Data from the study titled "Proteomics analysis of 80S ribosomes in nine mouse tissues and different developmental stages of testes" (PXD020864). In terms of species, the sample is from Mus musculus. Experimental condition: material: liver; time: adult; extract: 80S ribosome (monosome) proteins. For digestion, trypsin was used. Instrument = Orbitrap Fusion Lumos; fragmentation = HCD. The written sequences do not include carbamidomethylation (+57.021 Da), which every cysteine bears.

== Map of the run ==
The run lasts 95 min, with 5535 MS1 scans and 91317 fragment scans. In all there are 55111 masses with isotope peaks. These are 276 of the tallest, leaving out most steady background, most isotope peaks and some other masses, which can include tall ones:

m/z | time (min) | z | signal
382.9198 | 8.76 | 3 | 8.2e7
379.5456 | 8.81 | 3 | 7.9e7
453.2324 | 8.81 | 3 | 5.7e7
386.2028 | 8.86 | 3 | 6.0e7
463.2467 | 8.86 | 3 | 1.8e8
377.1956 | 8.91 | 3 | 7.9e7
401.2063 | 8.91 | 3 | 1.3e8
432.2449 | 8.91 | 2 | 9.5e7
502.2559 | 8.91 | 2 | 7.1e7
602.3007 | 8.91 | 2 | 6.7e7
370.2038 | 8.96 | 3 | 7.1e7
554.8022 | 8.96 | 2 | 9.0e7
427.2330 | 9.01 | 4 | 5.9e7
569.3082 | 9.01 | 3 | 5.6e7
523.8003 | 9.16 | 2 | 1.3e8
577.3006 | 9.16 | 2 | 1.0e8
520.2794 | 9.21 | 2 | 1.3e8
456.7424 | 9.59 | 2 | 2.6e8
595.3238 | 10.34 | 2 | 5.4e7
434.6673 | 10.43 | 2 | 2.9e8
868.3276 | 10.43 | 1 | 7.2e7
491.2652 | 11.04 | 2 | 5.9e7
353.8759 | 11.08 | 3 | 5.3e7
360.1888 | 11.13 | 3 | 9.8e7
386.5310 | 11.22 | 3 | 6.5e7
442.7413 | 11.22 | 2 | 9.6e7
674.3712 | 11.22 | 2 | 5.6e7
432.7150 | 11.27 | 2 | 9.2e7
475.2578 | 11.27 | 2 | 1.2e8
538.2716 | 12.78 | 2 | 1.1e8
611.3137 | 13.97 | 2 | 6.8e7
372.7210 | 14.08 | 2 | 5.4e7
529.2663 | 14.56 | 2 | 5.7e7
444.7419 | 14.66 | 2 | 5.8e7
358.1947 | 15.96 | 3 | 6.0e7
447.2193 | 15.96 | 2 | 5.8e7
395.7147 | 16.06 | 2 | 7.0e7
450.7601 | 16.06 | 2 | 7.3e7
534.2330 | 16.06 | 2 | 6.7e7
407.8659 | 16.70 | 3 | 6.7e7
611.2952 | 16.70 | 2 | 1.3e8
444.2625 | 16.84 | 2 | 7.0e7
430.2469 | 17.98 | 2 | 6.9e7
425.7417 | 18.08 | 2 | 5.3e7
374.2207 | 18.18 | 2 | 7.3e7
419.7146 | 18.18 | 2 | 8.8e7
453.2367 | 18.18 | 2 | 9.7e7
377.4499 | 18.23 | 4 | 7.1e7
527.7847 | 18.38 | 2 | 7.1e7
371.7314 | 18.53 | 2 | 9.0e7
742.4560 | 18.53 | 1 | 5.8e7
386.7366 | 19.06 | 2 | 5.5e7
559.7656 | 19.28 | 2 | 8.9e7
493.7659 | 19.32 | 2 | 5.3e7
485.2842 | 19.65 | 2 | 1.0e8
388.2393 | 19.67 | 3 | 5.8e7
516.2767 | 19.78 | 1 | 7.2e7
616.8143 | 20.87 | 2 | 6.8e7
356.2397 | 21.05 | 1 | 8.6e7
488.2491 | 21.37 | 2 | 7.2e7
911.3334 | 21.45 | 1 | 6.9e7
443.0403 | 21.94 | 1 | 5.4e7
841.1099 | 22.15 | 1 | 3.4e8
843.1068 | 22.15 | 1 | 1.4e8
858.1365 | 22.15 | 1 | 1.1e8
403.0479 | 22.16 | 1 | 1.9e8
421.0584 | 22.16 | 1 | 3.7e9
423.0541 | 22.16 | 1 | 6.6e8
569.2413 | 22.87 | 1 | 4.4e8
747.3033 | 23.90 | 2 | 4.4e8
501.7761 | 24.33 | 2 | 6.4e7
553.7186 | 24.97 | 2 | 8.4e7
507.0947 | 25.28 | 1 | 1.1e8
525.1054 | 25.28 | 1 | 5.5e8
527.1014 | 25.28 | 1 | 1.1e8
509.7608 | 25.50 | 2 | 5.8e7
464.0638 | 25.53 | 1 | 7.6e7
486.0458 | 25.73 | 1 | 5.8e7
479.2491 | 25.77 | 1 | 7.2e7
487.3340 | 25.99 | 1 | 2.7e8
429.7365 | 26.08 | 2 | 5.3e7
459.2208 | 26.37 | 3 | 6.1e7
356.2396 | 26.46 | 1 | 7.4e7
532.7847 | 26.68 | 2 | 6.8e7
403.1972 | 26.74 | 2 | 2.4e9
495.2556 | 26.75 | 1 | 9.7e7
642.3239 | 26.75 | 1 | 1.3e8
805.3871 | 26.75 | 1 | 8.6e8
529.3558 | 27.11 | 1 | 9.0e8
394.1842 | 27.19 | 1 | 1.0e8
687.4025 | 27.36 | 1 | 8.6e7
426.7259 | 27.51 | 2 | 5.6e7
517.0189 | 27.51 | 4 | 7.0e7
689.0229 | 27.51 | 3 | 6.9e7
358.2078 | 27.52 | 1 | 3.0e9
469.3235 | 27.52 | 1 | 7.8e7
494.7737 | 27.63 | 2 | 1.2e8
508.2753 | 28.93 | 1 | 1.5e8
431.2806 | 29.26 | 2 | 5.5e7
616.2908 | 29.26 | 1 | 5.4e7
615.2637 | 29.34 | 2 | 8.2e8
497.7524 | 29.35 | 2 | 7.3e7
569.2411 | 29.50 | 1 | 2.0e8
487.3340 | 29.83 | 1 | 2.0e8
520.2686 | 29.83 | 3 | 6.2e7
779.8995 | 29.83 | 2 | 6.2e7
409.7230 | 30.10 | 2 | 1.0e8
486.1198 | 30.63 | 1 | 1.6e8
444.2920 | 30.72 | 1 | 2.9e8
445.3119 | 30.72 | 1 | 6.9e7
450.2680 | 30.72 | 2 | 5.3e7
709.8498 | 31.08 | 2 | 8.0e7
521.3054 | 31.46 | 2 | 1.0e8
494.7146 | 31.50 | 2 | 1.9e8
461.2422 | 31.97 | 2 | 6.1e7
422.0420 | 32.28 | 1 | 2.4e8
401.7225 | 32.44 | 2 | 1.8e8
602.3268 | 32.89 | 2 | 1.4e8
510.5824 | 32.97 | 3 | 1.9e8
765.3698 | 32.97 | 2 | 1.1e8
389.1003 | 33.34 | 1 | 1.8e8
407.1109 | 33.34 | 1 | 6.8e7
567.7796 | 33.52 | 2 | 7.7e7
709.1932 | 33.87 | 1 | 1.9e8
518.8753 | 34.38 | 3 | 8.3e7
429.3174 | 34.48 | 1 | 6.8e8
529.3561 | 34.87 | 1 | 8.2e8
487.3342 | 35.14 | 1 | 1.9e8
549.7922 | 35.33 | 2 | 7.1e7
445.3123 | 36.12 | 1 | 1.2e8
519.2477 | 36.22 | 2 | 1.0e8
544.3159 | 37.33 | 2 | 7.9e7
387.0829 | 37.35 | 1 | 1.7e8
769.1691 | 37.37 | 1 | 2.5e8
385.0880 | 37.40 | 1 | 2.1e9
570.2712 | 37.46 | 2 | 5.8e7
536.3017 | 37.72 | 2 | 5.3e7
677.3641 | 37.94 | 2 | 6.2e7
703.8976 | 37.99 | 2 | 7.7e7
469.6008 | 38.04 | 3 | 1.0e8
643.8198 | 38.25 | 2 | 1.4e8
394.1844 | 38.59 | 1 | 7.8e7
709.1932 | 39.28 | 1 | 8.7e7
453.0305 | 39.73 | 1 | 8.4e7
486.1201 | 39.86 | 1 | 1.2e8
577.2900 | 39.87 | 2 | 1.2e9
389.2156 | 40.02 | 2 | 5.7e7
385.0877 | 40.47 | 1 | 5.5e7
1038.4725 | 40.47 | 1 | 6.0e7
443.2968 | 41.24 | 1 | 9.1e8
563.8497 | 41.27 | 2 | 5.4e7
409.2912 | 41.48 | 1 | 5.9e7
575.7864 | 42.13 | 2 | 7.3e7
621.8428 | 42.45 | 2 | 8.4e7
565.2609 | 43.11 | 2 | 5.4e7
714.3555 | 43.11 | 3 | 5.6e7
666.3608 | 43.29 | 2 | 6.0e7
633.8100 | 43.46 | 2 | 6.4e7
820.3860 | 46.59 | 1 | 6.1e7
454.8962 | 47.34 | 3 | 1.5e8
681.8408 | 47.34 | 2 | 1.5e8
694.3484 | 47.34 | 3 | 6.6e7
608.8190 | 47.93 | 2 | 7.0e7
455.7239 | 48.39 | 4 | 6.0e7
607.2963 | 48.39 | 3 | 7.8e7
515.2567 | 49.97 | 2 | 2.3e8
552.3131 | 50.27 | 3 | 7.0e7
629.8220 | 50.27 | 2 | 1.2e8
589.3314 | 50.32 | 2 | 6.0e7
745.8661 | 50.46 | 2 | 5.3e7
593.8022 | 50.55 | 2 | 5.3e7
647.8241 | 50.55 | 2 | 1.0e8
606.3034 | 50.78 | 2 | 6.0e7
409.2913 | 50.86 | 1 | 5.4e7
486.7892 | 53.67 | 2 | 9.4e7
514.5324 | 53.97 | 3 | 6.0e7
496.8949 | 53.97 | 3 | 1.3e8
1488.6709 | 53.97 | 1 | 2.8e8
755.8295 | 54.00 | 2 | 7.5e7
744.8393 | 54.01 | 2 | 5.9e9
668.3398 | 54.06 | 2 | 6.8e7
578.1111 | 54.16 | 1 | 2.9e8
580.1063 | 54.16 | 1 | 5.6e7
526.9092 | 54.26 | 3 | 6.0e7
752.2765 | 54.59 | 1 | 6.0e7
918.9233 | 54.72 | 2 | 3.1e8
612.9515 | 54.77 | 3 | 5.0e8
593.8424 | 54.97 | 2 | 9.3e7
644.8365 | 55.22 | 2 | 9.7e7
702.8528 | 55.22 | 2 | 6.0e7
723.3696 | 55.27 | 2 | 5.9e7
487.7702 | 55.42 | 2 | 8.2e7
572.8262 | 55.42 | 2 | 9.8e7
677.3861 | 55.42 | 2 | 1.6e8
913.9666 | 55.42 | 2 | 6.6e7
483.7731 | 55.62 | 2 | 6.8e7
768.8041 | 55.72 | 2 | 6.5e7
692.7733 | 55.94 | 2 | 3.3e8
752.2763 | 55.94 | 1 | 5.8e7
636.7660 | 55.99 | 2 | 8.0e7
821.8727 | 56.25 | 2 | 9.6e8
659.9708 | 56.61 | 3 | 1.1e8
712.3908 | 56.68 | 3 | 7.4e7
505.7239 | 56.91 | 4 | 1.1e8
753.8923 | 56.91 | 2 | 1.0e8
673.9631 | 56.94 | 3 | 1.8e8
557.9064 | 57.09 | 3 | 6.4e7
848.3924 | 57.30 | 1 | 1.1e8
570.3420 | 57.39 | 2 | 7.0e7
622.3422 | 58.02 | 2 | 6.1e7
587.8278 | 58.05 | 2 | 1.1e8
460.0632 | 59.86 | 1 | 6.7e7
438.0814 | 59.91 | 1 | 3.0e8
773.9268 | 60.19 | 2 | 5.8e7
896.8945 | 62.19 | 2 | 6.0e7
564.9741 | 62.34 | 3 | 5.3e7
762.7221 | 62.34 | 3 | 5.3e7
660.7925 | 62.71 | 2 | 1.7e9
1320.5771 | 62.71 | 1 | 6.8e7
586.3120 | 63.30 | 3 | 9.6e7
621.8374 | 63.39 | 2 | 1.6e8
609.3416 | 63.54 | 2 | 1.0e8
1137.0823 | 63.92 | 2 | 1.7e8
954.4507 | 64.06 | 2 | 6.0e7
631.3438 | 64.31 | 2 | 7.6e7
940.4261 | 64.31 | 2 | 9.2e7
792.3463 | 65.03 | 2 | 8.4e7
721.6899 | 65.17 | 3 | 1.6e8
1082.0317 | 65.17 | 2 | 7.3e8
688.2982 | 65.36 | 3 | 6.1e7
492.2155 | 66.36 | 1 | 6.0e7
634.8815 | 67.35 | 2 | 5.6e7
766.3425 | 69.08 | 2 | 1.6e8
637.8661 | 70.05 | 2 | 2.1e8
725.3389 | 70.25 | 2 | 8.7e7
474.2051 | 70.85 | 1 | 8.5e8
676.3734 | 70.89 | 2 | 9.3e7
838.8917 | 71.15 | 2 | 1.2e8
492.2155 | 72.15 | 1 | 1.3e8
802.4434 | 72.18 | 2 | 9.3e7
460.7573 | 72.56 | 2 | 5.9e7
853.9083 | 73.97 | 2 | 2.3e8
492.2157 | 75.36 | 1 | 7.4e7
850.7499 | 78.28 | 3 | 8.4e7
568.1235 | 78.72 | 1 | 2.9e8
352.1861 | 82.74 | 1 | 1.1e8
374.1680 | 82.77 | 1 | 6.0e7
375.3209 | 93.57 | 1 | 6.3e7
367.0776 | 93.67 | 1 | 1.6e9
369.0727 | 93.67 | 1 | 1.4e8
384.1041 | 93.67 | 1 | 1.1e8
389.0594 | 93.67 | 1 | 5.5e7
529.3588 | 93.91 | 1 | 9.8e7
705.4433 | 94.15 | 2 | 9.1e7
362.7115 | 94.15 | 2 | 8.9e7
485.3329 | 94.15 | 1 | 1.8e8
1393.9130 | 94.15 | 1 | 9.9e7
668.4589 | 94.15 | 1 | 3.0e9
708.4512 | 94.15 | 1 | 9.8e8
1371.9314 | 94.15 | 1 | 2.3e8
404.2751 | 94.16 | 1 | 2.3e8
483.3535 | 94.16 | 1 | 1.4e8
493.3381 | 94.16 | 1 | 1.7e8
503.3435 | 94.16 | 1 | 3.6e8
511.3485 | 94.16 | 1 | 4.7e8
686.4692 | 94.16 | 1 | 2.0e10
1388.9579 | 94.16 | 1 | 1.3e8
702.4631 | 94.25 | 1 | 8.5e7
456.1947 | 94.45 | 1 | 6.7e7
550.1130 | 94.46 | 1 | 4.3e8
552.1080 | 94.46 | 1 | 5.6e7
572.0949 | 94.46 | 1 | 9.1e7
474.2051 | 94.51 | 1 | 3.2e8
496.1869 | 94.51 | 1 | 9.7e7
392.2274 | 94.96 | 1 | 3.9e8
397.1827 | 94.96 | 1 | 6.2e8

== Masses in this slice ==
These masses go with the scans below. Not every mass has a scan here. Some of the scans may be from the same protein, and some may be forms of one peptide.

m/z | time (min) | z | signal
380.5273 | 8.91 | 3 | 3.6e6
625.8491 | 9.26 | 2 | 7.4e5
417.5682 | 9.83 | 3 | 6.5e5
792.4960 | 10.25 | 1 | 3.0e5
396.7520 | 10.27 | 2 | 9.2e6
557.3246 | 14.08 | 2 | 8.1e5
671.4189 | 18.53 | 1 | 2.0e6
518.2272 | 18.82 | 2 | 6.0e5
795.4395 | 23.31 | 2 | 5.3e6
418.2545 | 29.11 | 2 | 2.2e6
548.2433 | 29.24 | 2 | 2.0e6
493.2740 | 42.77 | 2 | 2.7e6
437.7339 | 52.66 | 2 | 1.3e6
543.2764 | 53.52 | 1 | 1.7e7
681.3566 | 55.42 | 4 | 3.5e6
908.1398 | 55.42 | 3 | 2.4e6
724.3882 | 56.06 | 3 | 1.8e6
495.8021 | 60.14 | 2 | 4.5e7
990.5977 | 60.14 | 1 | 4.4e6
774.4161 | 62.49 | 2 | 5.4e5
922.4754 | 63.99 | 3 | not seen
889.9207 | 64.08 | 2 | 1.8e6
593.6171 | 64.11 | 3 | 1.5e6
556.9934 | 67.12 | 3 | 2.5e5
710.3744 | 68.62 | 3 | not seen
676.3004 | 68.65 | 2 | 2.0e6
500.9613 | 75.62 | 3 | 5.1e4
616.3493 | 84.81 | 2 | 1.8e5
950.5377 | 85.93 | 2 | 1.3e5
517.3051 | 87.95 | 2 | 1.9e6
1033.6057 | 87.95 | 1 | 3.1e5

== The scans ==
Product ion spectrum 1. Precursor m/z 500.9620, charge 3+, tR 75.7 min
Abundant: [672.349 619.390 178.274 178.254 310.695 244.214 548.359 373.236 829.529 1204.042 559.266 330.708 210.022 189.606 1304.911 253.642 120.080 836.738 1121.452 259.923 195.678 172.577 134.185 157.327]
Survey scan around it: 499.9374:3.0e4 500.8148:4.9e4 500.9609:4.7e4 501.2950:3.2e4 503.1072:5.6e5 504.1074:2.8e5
Assignment: LRECLPLAIFLR (confidence 0.90)
From: a variant or close relative of Small ribosomal subunit protein eS4 (Rps4x, P62702)
Annotated peaks: y4+ (548.359); y5+ (619.390); y7+ (829.529); b4+ (559.266); b5+ (672.349); F immonium (120.080)

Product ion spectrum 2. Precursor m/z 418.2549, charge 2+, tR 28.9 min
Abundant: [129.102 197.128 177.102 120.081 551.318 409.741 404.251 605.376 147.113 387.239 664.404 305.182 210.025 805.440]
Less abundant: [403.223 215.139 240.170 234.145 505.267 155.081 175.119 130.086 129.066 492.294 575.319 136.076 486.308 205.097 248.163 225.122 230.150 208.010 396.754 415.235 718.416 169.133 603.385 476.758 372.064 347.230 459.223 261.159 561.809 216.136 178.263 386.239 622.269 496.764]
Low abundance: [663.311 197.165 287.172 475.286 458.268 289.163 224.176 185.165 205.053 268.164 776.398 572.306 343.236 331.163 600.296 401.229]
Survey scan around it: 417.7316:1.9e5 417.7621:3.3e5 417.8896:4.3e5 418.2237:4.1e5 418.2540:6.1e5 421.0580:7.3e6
Assignment: [Carbamyl]-KIFVGTK (confidence 0.60) or K[Carbamyl]IFVGTK (confidence 0.30)
The peaks do not settle the modification site.
From: Small ribosomal subunit protein eS4 (Rps4x, P62702)
Annotated peaks for the leading candidate: y1+ (147.113); y2+ (248.163); y3+ (305.182); y4+ (404.251); y5+ (551.318); y6+ (664.404); y1-H2O+ (129.102); y1-NH3+ (130.086); y2-H2O+ (230.150); y3-H2O+ (287.172); y4-H2O+ (386.239); b2-NH3+ (268.164); b3-NH3+ (415.235); precursor-NH3++ (409.741); F immonium (120.081)

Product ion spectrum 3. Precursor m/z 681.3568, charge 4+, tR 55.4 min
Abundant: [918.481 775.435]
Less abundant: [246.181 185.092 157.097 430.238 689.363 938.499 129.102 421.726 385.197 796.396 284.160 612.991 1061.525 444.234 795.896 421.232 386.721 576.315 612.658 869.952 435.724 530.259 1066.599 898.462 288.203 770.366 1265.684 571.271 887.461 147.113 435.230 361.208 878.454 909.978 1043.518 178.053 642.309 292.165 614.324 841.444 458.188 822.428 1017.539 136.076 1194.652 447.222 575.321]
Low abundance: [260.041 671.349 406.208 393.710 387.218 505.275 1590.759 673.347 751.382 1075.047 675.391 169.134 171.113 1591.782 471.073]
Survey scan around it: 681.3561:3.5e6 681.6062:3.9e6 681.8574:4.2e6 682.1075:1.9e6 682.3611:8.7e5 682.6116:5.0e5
Assignment: SPVYKNPTPGSSELAQKYPGFIDVK (confidence 0.99)
From: Arylacetamide deacetylase (Aadac, Q99PG0)
Annotated peaks: y1+ (147.113); y2+ (246.181); y3+ (361.208); y7+ (775.435); y8+ (938.499); y9+ (1066.599); y10+ (1194.652); y11+ (1265.684); y15++ (841.444); y16++ (869.952); y17++ (918.481); y17+++ (612.658); y19++ (1017.539); b2+ (185.092); b3+ (284.160); b4+ (447.222); b5+ (575.321); b6+ (689.363); b7++ (393.710); b8+ (887.461); b8++ (444.234); y1-H2O+ (129.102); b6-H2O+ (671.349); b7-NH3++ (385.197); b8-H2O++ (435.230); b8-NH3++ (435.724); a2+ (157.097); internal-YK (292.165); internal-YKN (406.208); internal-PGSSE (458.188); internal-VYKN (505.275); internal-PGFID (530.259); internal-PGSSEL (571.271); Y immonium (136.076); y17+++ isotope (612.991)

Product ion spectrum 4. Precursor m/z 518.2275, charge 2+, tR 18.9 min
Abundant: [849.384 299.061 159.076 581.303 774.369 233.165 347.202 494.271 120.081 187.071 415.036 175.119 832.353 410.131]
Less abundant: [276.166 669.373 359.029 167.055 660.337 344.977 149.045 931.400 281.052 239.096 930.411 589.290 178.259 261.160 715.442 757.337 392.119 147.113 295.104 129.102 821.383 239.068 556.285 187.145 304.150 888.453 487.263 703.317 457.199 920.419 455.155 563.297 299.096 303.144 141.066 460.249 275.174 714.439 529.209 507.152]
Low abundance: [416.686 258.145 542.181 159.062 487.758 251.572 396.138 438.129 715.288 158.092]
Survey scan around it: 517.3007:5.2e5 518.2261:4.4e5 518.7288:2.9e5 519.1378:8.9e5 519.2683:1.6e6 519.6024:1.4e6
Assignment: DAN[Ammonia-loss]GNSFATR (confidence 0.40) or DANGN[Ammonia-loss]SFATR (confidence 0.35)
The peaks do not settle the modification site.
From: Small ribosomal subunit protein eS4 (Rps4x, P62702), if the peptide is right
Annotated peaks for the leading candidate: y1+ (175.119); y2+ (276.166); y3+ (347.202); y4+ (494.271); y5+ (581.303); y8+ (849.384); y9+ (920.419); b2+ (187.071); b5+ (455.155); b6+ (542.181); y1-NH3+ (158.092); y5-H2O+ (563.297); y8-NH3+ (832.353); y8-NH3++ (416.686); b5-NH3+ (438.129); a2+ (159.076); F immonium (120.081)

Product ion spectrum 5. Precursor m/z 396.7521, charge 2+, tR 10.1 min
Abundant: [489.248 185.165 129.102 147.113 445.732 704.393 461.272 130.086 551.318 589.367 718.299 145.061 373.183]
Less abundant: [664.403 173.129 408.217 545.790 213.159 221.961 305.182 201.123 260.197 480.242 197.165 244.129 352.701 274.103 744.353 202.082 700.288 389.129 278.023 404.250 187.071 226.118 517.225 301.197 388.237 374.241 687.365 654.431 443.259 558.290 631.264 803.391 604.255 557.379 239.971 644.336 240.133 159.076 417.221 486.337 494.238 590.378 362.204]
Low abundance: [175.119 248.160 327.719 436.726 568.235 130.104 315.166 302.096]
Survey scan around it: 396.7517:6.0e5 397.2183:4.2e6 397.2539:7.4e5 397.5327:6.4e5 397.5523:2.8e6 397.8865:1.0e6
Assignment: KIFVGTK (confidence 0.99)
From: Small ribosomal subunit protein eS4 (Rps4x, P62702)
Annotated peaks: y1+ (147.113); y2+ (248.160); y3+ (305.182); y4+ (404.250); y5+ (551.318); y6+ (664.403); y1-H2O+ (129.102); y1-NH3+ (130.086); precursor-NH3++ (388.237); y1-H2O+ isotope (130.104)

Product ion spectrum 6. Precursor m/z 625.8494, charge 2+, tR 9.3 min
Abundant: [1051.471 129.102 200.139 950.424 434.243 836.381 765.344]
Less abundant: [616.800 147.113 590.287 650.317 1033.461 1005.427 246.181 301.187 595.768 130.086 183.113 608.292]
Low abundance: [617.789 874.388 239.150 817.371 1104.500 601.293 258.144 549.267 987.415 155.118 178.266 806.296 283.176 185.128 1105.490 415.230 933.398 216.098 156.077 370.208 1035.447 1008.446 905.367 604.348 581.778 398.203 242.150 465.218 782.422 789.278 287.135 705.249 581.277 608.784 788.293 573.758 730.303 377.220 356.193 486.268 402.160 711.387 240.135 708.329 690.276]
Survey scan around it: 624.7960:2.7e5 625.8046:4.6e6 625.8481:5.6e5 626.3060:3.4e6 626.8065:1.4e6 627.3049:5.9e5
Assignment: IAGQVAAANK[Carbamyl]KH (confidence 0.20) or IAGQVAAANKK[Carbamyl]H (confidence 0.20)
The peaks do not settle the modification site.
From: Small ribosomal subunit protein eS19 (Rps19, Q9CZX8), if the peptide is right
Annotated peaks for the leading candidate: y1+ (156.077); y6+ (711.387); y6++ (356.193); y7+ (782.422); b2+ (185.128); b3+ (242.150); b4+ (370.208)

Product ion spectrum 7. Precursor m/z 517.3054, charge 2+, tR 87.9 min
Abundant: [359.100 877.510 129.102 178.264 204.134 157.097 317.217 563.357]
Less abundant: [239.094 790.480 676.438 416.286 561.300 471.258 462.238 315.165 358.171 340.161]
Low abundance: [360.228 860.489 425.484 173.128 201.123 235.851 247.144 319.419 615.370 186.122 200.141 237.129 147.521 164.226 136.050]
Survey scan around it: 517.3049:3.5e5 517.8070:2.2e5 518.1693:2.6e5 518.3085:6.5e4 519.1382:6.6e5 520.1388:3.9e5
Assignment: [Carbamyl]-LSNIFVIGK (confidence 0.85)
From: Small ribosomal subunit protein eS4 (Rps4x, P62702)
Annotated peaks: y2+ (204.134); y3+ (317.217); y4+ (416.286); y5+ (563.357); y6+ (676.438); y7+ (790.480); y8+ (877.510); b1+ (157.097); b3+ (358.171); b4+ (471.258); y2-H2O+ (186.122); y8-NH3+ (860.489); b3-H2O+ (340.161); a1+ (129.102); internal-FV (247.144); internal-SNI (315.165); internal-IFV (360.228)

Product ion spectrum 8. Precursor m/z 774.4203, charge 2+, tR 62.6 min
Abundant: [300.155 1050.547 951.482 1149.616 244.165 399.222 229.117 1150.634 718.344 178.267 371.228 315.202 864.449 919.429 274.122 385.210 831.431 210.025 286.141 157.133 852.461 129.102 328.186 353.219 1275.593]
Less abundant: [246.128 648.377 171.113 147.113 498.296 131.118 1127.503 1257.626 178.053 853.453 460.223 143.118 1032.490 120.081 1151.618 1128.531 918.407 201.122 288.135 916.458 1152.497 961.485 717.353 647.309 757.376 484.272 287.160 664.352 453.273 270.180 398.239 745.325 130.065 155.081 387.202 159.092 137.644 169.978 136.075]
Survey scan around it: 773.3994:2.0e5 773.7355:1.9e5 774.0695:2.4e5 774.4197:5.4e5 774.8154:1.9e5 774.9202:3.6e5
Assignment: LDAVVVSTDYGLAPK (confidence 0.99)
From: Arylacetamide deacetylase (Aadac, Q99PG0)
Annotated peaks: y1+ (147.113); y2+ (244.165); y3+ (315.202); y6+ (648.377); y8+ (864.449); y9+ (951.482); y10+ (1050.547); y11+ (1149.616); b2+ (229.117); b3+ (300.155); b4+ (399.222); b5+ (498.296); y1-H2O+ (129.102); a2+ (201.122); a4+ (371.228); internal-AV-CO (143.118); internal-AV (171.113); internal-AVV (270.180); internal-DAV (286.141); internal-DAVV (385.210); Y immonium (136.075)

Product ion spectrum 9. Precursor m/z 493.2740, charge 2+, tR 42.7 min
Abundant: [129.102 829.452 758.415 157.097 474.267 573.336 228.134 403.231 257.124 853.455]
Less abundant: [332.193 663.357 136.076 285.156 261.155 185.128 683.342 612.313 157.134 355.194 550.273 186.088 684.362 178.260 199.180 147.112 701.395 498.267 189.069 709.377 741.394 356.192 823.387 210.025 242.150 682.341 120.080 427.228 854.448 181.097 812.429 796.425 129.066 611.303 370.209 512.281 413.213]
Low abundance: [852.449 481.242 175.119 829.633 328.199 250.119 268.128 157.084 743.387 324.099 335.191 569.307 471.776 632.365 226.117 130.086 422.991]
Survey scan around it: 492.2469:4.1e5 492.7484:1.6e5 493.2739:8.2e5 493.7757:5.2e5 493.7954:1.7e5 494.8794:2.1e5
Assignment: [Carbamyl]-IAGQVAAANK (confidence 0.90)
From: Small ribosomal subunit protein eS19 (Rps19, Q9CZX8)
Annotated peaks: y1+ (147.112); y2+ (261.155); y3+ (332.193); y4+ (403.231); y5+ (474.267); y6+ (573.336); y7+ (701.395); y8+ (758.415); y9+ (829.452); b1+ (157.097); b2+ (228.134); b3+ (285.156); b4+ (413.213); b5+ (512.281); y1-NH3+ (130.086); y7-NH3+ (684.362); y8-NH3+ (741.394); y9-NH3+ (812.429); a1+ (129.102); internal-AG (129.066); internal-GQ (186.088); internal-VAA (242.150); internal-AGQ (257.124); internal-AGQV (356.192); internal-QVAA (370.209)

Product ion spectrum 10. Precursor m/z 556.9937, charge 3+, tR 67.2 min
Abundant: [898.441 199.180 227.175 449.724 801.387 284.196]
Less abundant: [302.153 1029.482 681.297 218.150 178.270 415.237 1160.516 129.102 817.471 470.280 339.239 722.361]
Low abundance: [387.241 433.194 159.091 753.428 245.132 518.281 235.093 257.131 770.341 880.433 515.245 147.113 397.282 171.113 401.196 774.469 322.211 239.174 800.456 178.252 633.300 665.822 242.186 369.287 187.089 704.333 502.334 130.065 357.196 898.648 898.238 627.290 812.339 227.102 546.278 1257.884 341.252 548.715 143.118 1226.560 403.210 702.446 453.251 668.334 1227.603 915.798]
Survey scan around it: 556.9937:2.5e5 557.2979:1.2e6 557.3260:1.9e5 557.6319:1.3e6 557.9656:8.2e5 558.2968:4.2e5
Assignment: LKVPEWVDTVK[Carbamyl]LAK (confidence 0.40)
From: Small ribosomal subunit protein eS19 (Rps19, Q9CZX8), if the peptide is right
Annotated peaks: y1+ (147.113); y2+ (218.150); y4+ (502.334); y6+ (702.446); y7+ (817.471); b2+ (242.186); b3+ (341.252); b6+ (753.428); y1-H2O+ (129.102); y7-NH3+ (800.456); W immonium (159.091)

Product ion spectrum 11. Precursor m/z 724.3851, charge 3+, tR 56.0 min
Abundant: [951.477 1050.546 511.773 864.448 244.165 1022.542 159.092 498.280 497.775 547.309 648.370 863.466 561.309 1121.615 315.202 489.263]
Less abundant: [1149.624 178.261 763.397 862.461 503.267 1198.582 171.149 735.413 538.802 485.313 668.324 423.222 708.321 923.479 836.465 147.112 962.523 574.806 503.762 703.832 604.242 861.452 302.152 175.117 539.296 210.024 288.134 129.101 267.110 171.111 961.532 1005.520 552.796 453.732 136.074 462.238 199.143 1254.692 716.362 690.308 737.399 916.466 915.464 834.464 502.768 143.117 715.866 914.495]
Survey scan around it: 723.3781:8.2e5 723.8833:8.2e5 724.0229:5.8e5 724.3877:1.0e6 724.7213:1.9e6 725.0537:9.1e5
Against scan 8, the neutral mass is about 623.31 Da heavier. Shared peaks include scan 8's y1+, y2+, y3+, y6+, y8+, y9+, y10+ and y11+. Shifted by that mass: scan 8's b3+ to 923.479 (b8+ here), b4+ to 1022.542 (b9+ here), b5+ to 1121.615 (b10+ here).
Assignment: WTAHKLDAVVVSTDYGLAPK (confidence 0.99)
From: Arylacetamide deacetylase (Aadac, Q99PG0)
Annotated peaks: y1+ (147.112); y2+ (244.165); y3+ (315.202); y5+ (485.313); y6+ (648.370); y7+ (763.397); y8+ (864.448); y9+ (951.477); y10+ (1050.546); y11+ (1149.624); b2+ (288.134); b6+ (737.399); b8+ (923.479); b8++ (462.238); b9+ (1022.542); b9++ (511.773); b10+ (1121.615); b10++ (561.309); y1-H2O+ (129.101); b8-NH3++ (453.732); b9-NH3+ (1005.520); b9-H2O++ (502.768); b9-NH3++ (503.267); b10-NH3++ (552.796); internal-AV-CO (143.117); internal-AV (171.111); internal-VV-CO (171.149); internal-VV (199.143); Y immonium (136.074); W immonium (159.092)

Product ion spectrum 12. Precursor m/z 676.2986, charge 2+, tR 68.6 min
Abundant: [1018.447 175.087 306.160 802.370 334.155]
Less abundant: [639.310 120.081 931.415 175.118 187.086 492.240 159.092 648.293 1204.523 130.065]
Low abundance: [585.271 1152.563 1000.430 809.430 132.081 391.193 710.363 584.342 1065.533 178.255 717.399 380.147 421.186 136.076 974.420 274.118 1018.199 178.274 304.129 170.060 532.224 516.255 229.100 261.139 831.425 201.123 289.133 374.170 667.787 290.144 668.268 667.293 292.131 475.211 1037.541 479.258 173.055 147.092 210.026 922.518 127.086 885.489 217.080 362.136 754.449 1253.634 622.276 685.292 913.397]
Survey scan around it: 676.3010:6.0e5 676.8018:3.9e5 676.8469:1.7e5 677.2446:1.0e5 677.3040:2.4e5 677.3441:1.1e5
Assignment: FWSEYFTTDR (confidence 0.99)
From: Arylacetamide deacetylase (Aadac, Q99PG0)
Annotated peaks: y1+ (175.118); y2+ (290.144); y3+ (391.193); y4+ (492.240); y5+ (639.310); y6+ (802.370); y7+ (931.415); y8+ (1018.447); y9+ (1204.523); b2+ (334.155); b3+ (421.186); y3-NH3+ (374.170); y4-NH3+ (475.211); y5-NH3+ (622.276); y7-H2O+ (913.397); y8-H2O+ (1000.430); a2+ (306.160); precursor-H2O++ (667.293); precursor-NH3++ (667.787); internal-SE (217.080); internal-WS (274.118); internal-SEY-H2O (362.136); internal-SEY (380.147); F immonium (120.081); Y immonium (136.076); W immonium (159.092)
Probably mixed in: VTDDLVCLVYR (2+), giving b2+ (201.123); y5+ (710.363); y6+ (809.430); y7+ (922.518); y8+ (1037.541); y9+ (1152.563)

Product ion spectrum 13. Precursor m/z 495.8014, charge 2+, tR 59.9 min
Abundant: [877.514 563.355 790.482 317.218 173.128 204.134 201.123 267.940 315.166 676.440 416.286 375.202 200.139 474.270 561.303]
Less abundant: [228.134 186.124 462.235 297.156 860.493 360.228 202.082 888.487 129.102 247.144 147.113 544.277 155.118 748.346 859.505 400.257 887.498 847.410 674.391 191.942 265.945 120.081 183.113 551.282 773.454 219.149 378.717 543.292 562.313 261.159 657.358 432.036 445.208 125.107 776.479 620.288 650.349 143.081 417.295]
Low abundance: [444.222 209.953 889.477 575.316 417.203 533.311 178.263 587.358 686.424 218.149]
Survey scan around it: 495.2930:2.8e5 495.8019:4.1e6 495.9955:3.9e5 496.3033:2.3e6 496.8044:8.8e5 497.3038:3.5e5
Compared with scan 7, the neutral mass is about 43.01 Da lighter. Recurring here: that scan's y2+, y3+, y4+, y5+, y6+, y7+ and y8+. Moved by the same mass: scan 7's b3+ to 315.166.
Assignment: LSNIFVIGK (confidence 0.99)
From: Small ribosomal subunit protein eS4 (Rps4x, P62702)
Annotated peaks: y1+ (147.113); y2+ (204.134); y3+ (317.218); y4+ (416.286); y5+ (563.355); y6+ (676.440); y7+ (790.482); y8+ (877.514); b2+ (201.123); b3+ (315.166); b5+ (575.316); b6+ (674.391); y1-H2O+ (129.102); y2-H2O+ (186.124); y7-NH3+ (773.454); y8-H2O+ (859.505); y8-NH3+ (860.493); b2-H2O+ (183.113); b3-H2O+ (297.156); b6-NH3+ (657.358); a2+ (173.128); internal-NI-CO (200.139); internal-SN (202.082); internal-FV-CO (219.149); internal-NI (228.134); internal-FV (247.144); internal-IF (261.159); internal-IFV (360.228); internal-NIF (375.202); internal-SNIF (462.235); internal-NIFV (474.270); F immonium (120.081)

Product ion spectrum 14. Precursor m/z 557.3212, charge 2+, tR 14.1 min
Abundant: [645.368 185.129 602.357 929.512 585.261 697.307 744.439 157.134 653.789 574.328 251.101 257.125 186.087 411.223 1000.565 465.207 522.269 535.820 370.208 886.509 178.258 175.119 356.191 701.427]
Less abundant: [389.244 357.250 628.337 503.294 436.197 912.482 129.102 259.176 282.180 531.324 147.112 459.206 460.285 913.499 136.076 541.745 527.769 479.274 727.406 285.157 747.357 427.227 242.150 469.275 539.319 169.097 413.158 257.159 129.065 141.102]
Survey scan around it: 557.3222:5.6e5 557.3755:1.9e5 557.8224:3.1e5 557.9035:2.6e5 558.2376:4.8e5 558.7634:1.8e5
Assignment: IAGQVAAANK[Carbamyl]K (confidence 0.85)
From: Small ribosomal subunit protein eS19 (Rps19, Q9CZX8)
Annotated peaks: y1+ (147.112); y4+ (503.294); y5+ (574.328); y6+ (645.368); y7+ (744.439); y9+ (929.512); y10+ (1000.565); b2+ (185.129); b3+ (242.150); b4+ (370.208); b5+ (469.275); y1-H2O+ (129.102); y6-NH3+ (628.337); y7-NH3+ (727.406); y9-NH3+ (912.482); a2+ (157.134); internal-AGQ (257.125); internal-GQV (285.157); internal-AGQV (356.191)

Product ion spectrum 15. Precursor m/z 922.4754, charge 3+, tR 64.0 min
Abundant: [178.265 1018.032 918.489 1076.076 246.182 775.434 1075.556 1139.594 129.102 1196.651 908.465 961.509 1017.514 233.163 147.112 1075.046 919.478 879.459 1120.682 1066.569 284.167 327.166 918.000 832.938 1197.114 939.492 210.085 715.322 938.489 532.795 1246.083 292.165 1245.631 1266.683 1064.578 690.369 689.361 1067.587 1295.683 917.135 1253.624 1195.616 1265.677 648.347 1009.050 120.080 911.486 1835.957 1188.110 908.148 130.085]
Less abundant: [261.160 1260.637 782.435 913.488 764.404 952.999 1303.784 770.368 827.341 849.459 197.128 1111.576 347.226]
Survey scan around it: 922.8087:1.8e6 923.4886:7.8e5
Assignment: [Carbamyl]-SPVYKNPTPGSSELAQKYPGFIDVK (confidence 0.40)
From: Arylacetamide deacetylase (Aadac, Q99PG0), if the peptide is right
Annotated peaks: y1+ (147.112); y2+ (246.182); y7+ (775.434); y8+ (938.489); y11+ (1265.677); y17+ (1835.957); y17++ (918.489); y19++ (1017.514); b3+ (327.166); b23++ (1260.637); y1-H2O+ (129.102); y1-NH3+ (130.085); y15-NH3++ (832.938); b2-H2O+ (210.085); F immonium (120.080); y8+ isotope (939.492); y11+ isotope (1266.683)

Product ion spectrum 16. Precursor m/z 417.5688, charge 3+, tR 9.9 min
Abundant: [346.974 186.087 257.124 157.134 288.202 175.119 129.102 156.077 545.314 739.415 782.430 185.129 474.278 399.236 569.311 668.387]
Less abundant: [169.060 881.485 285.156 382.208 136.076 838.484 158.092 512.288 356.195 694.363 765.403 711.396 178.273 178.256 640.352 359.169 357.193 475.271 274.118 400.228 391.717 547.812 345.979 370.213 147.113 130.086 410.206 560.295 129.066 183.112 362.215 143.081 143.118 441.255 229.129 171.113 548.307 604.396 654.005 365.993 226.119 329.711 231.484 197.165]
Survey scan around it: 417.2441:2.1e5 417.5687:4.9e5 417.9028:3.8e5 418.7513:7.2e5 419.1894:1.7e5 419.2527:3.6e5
Compared with scan 14, the neutral mass is about 137.06 Da heavier. Recurring here: that scan's b2+ and b4+. Moved by the same mass: scan 14's y4+ to 640.352 (y5+ here), y5+ to 711.396 (y6+ here), y6+ to 782.430 (y7+ here), y7+ to 881.485 (y8+ here).
Assignment: IAGQVAAANK[Carbamyl]KH (confidence 0.60) or IAGQVAAANKK[Carbamyl]H (confidence 0.30)
The peaks do not settle the modification site.
From: Small ribosomal subunit protein eS19 (Rps19, Q9CZX8)
Annotated peaks for the leading candidate: y1+ (156.077); y4+ (569.311); y4++ (285.156); y5+ (640.352); y6+ (711.396); y6++ (356.195); y7+ (782.430); y7++ (391.717); y8+ (881.485); y8++ (441.255); b2+ (185.129); b4+ (370.213); b11++ (548.307); y6-NH3+ (694.363); y7-NH3+ (765.403); b10-H2O++ (475.271); a2+ (157.134); internal-AGQ (257.124)

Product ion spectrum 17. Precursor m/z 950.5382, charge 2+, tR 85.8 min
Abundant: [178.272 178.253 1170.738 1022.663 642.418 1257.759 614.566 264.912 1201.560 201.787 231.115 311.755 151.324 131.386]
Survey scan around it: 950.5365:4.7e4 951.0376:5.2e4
Assignment: DVSNLNSKLLSLQLDIK (confidence 0.50)
From: Polyamine-modulated factor 1-binding protein 1 (Pmfbp1, Q9WVQ0), if the peptide is right
Annotated peaks: y10+ (1170.738); y11+ (1257.759)

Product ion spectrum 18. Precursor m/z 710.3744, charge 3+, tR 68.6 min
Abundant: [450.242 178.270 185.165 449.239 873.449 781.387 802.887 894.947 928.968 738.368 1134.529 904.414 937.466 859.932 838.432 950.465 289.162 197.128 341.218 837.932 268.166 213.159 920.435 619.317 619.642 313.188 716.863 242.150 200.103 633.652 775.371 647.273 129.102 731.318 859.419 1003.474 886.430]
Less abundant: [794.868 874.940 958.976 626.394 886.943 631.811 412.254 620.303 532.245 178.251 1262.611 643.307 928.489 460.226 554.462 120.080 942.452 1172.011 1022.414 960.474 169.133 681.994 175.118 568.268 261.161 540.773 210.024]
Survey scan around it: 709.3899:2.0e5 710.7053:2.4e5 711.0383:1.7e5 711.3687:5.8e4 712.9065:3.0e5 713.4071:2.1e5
Assignment: unknown

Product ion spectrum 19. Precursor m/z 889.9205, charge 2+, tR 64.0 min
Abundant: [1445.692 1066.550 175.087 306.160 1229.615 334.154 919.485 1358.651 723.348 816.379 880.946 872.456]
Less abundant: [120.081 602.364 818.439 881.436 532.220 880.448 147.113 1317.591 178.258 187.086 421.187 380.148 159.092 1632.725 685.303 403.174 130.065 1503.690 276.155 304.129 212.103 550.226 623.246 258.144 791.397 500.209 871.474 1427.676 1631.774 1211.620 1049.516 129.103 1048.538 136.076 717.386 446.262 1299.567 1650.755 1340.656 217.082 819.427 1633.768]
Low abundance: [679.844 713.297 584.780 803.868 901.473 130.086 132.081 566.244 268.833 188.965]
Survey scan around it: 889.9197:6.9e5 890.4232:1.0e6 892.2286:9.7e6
Compared with scan 12, this peptide measures about 427.24 Da heavier. Recurring here: scan 12's b2+ and b3+. Shifted by that mass: that scan's y1+ to 602.364 (y5+ here), y2+ to 717.386 (y6+ here), y3+ to 818.439 (y7+ here), y4+ to 919.485 (y8+ here), y5+ to 1066.550 (y9+ here).
Assignment: FWSEYFTTDRGLEK (confidence 0.99)
From: Arylacetamide deacetylase (Aadac, Q99PG0)
Annotated peaks: y1+ (147.113); y2+ (276.155); y4+ (446.262); y5+ (602.364); y6+ (717.386); y7+ (818.439); y8+ (919.485); y9+ (1066.550); y10+ (1229.615); y11+ (1358.651); y11++ (679.844); y12+ (1445.692); y12++ (723.348); y13+ (1631.774); y13++ (816.379); b2+ (334.154); b3+ (421.187); b4+ (550.226); b5+ (713.297); b12+ (1503.690); b13+ (1632.725); y1-H2O+ (129.103); y1-NH3+ (130.086); y2-H2O+ (258.144); y8-H2O+ (901.473); y9-H2O+ (1048.538); y9-NH3+ (1049.516); y10-H2O+ (1211.620); y11-H2O+ (1340.656); y12-H2O+ (1427.676); b3-H2O+ (403.174); b4-H2O+ (532.220); a2+ (306.160); internal-SE (217.082); internal-SEY (380.148); F immonium (120.081); Y immonium (136.076); W immonium (159.092)

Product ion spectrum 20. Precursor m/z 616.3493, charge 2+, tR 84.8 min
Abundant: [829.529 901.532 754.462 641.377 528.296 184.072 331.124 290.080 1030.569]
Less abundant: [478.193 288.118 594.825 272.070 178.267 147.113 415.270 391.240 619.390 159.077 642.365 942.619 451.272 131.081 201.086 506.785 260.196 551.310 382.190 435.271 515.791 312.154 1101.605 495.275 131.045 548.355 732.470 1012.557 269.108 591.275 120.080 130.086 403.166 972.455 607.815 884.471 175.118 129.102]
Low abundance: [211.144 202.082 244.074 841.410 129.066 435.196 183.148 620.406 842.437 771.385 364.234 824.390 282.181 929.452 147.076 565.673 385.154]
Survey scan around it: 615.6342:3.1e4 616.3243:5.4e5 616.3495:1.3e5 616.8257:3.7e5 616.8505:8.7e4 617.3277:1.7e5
Compared with scan 1, this peptide measures about 269.18 Da lighter. Recurring here: scan 1's y4+, y5+ and y7+. Shifted by that mass: scan 1's b4+ to 290.080 (b2+ here), b5+ to 403.166 (b3+ here).
Assignment: ECLPLAIFLR (confidence 0.90)
From: a variant or close relative of Small ribosomal subunit protein eS4 (Rps4x, P62702)
Annotated peaks: y1+ (175.118); y3+ (435.271); y4+ (548.355); y5+ (619.390); y6+ (732.470); y7+ (829.529); y7++ (415.270); y8+ (942.619); b2+ (290.080); b3+ (403.166); b2-H2O+ (272.070); b3-H2O+ (385.154); internal-PLA (282.181); F immonium (120.080)

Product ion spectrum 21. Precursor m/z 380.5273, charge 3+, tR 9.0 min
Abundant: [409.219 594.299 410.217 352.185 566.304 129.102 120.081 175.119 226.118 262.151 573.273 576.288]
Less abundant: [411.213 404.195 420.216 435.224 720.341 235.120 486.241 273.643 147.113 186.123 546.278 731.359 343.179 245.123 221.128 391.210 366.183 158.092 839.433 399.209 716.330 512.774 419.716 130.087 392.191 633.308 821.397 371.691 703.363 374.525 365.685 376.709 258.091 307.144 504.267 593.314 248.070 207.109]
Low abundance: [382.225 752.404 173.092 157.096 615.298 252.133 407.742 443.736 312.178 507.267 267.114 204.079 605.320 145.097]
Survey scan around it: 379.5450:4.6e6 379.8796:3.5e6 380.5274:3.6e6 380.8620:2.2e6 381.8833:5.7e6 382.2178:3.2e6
Assignment: N[Ammonia-loss]GVRPSHFSR (confidence 0.70)
From: Small ribosomal subunit protein eS19 (Rps19, Q9CZX8), if the peptide is right
Annotated peaks: y1+ (175.119); y2+ (262.151); y3+ (409.219); y4+ (546.278); y4++ (273.643); y5+ (633.308); y6++ (365.685); y7++ (443.736); b4+ (410.217); b5+ (507.267); b6+ (594.299); b7+ (731.359); b7++ (366.183); y1-NH3+ (158.092); y2-NH3+ (245.123); y3-H2O+ (391.210); y3-NH3+ (392.191); y5-H2O+ (615.298); y7-NH3++ (435.224); y9-H2O++ (512.774); b6-H2O+ (576.288); a3+ (226.118); a6+ (566.304); a7+ (703.363); precursor-H2O+++ (374.525); internal-GV-CO (129.102); internal-GV (157.096); F immonium (120.081)

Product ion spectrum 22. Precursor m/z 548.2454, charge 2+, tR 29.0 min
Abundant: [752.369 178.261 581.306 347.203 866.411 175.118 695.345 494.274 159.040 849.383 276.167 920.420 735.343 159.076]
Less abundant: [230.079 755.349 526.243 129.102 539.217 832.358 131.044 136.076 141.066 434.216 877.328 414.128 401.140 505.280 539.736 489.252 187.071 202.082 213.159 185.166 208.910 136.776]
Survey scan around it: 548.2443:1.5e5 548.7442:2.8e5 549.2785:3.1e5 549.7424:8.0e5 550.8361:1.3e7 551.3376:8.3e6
Assignment: [Carbamyl]-DANGNSFATR (confidence 0.90)
From: Small ribosomal subunit protein eS4 (Rps4x, P62702)
Annotated peaks: y1+ (175.118); y2+ (276.167); y3+ (347.203); y4+ (494.274); y5+ (581.306); y6+ (695.345); y7+ (752.369); y8+ (866.411); b1+ (159.040); b2+ (230.079); b4+ (401.140); y7-NH3+ (735.343); y8-NH3+ (849.383); y9-NH3+ (920.420); a1+ (131.044); a2+ (202.082); precursor-NH3++ (539.736)

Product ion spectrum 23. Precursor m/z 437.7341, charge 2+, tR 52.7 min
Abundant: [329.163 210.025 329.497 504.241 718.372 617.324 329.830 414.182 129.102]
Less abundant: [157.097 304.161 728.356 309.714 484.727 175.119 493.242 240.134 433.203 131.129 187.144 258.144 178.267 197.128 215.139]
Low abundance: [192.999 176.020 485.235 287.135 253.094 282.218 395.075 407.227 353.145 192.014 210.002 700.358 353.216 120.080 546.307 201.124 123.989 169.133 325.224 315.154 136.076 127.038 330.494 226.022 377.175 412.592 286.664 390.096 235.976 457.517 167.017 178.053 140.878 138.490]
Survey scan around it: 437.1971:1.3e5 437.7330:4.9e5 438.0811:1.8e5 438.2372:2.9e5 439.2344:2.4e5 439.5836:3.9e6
Assignment: [Carbamyl]-LTIAEER (confidence 0.90)
From: Small ribosomal subunit protein eS4 (Rps4x, P62702)
Annotated peaks: y1+ (175.119); y2+ (304.161); y3+ (433.203); y4+ (504.241); y5+ (617.324); y6+ (718.372); b1+ (157.097); b2+ (258.144); y2-NH3+ (287.135); b2-H2O+ (240.134); b3-H2O+ (353.216); a1+ (129.102)

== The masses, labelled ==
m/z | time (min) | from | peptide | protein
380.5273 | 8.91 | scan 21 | N[Ammonia-loss]GVRPSHFSR (uncertain) | Rps19, if the peptide is right
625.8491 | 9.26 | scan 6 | IAGQVAAANK[Carbamyl]KH (only a guess) | Rps19, if the peptide is right
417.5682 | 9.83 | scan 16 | IAGQVAAANK[Carbamyl]KH (site uncertain) | Rps19
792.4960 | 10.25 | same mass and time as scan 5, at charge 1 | KIFVGTK | Rps4x
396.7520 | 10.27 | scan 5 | KIFVGTK | Rps4x
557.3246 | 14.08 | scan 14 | IAGQVAAANK[Carbamyl]K | Rps19
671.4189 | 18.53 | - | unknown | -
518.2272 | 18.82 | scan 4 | DAN[Ammonia-loss]GNSFATR (only a guess) | Rps4x, if the peptide is right
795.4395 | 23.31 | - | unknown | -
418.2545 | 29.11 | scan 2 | [Carbamyl]-KIFVGTK (site uncertain) | Rps4x
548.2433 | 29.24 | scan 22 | [Carbamyl]-DANGNSFATR | Rps4x
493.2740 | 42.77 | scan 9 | [Carbamyl]-IAGQVAAANK | Rps19
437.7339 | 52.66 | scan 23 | [Carbamyl]-LTIAEER | Rps4x
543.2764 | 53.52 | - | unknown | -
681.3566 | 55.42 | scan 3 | SPVYKNPTPGSSELAQKYPGFIDVK | Aadac
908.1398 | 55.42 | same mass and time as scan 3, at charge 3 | SPVYKNPTPGSSELAQKYPGFIDVK | Aadac
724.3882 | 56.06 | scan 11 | WTAHKLDAVVVSTDYGLAPK | Aadac
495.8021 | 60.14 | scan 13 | LSNIFVIGK | Rps4x
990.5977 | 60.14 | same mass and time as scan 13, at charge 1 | LSNIFVIGK | Rps4x
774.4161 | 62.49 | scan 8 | LDAVVVSTDYGLAPK | Aadac
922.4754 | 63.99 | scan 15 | [Carbamyl]-SPVYKNPTPGSSELAQKYPGFIDVK (only a guess) | Aadac, if the peptide is right
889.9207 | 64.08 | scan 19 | FWSEYFTTDRGLEK | Aadac
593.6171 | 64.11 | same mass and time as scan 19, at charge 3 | FWSEYFTTDRGLEK | Aadac
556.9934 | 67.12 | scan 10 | LKVPEWVDTVK[Carbamyl]LAK (only a guess) | Rps19, if the peptide is right
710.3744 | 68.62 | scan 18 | unknown | -
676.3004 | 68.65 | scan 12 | FWSEYFTTDR | Aadac
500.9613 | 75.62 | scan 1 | LRECLPLAIFLR | a variant or close relative of Rps4x
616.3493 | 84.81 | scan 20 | ECLPLAIFLR | a variant or close relative of Rps4x
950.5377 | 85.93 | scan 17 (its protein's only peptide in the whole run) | DVSNLNSKLLSLQLDIK (only a guess) | Pmfbp1, if the peptide is right (rests on one peptide)
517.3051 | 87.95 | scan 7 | [Carbamyl]-LSNIFVIGK | Rps4x
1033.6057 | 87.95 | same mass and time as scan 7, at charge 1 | [Carbamyl]-LSNIFVIGK | Rps4x

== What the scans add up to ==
- Scans 1, 2, 5, 7, 13, 20, 22 and 23: 6 peptides of Small ribosomal subunit protein eS4 (Rps4x, P62702) or of its close relatives. Scan 4 may belong here too.
- Scans 3, 8, 11, 12 and 19: 5 peptides of Arylacetamide deacetylase (Aadac, Q99PG0). These scans cover residues 130-149, 248-261 and 293-317 of its 398 residues. Scan 15 may belong here too.
- Scans 9, 14 and 16: 3 peptides of Small ribosomal subunit protein eS19 (Rps19, Q9CZX8). These scans cover residues 134-145 of its 145 residues. Scans 6, 10 and 21 may belong here too.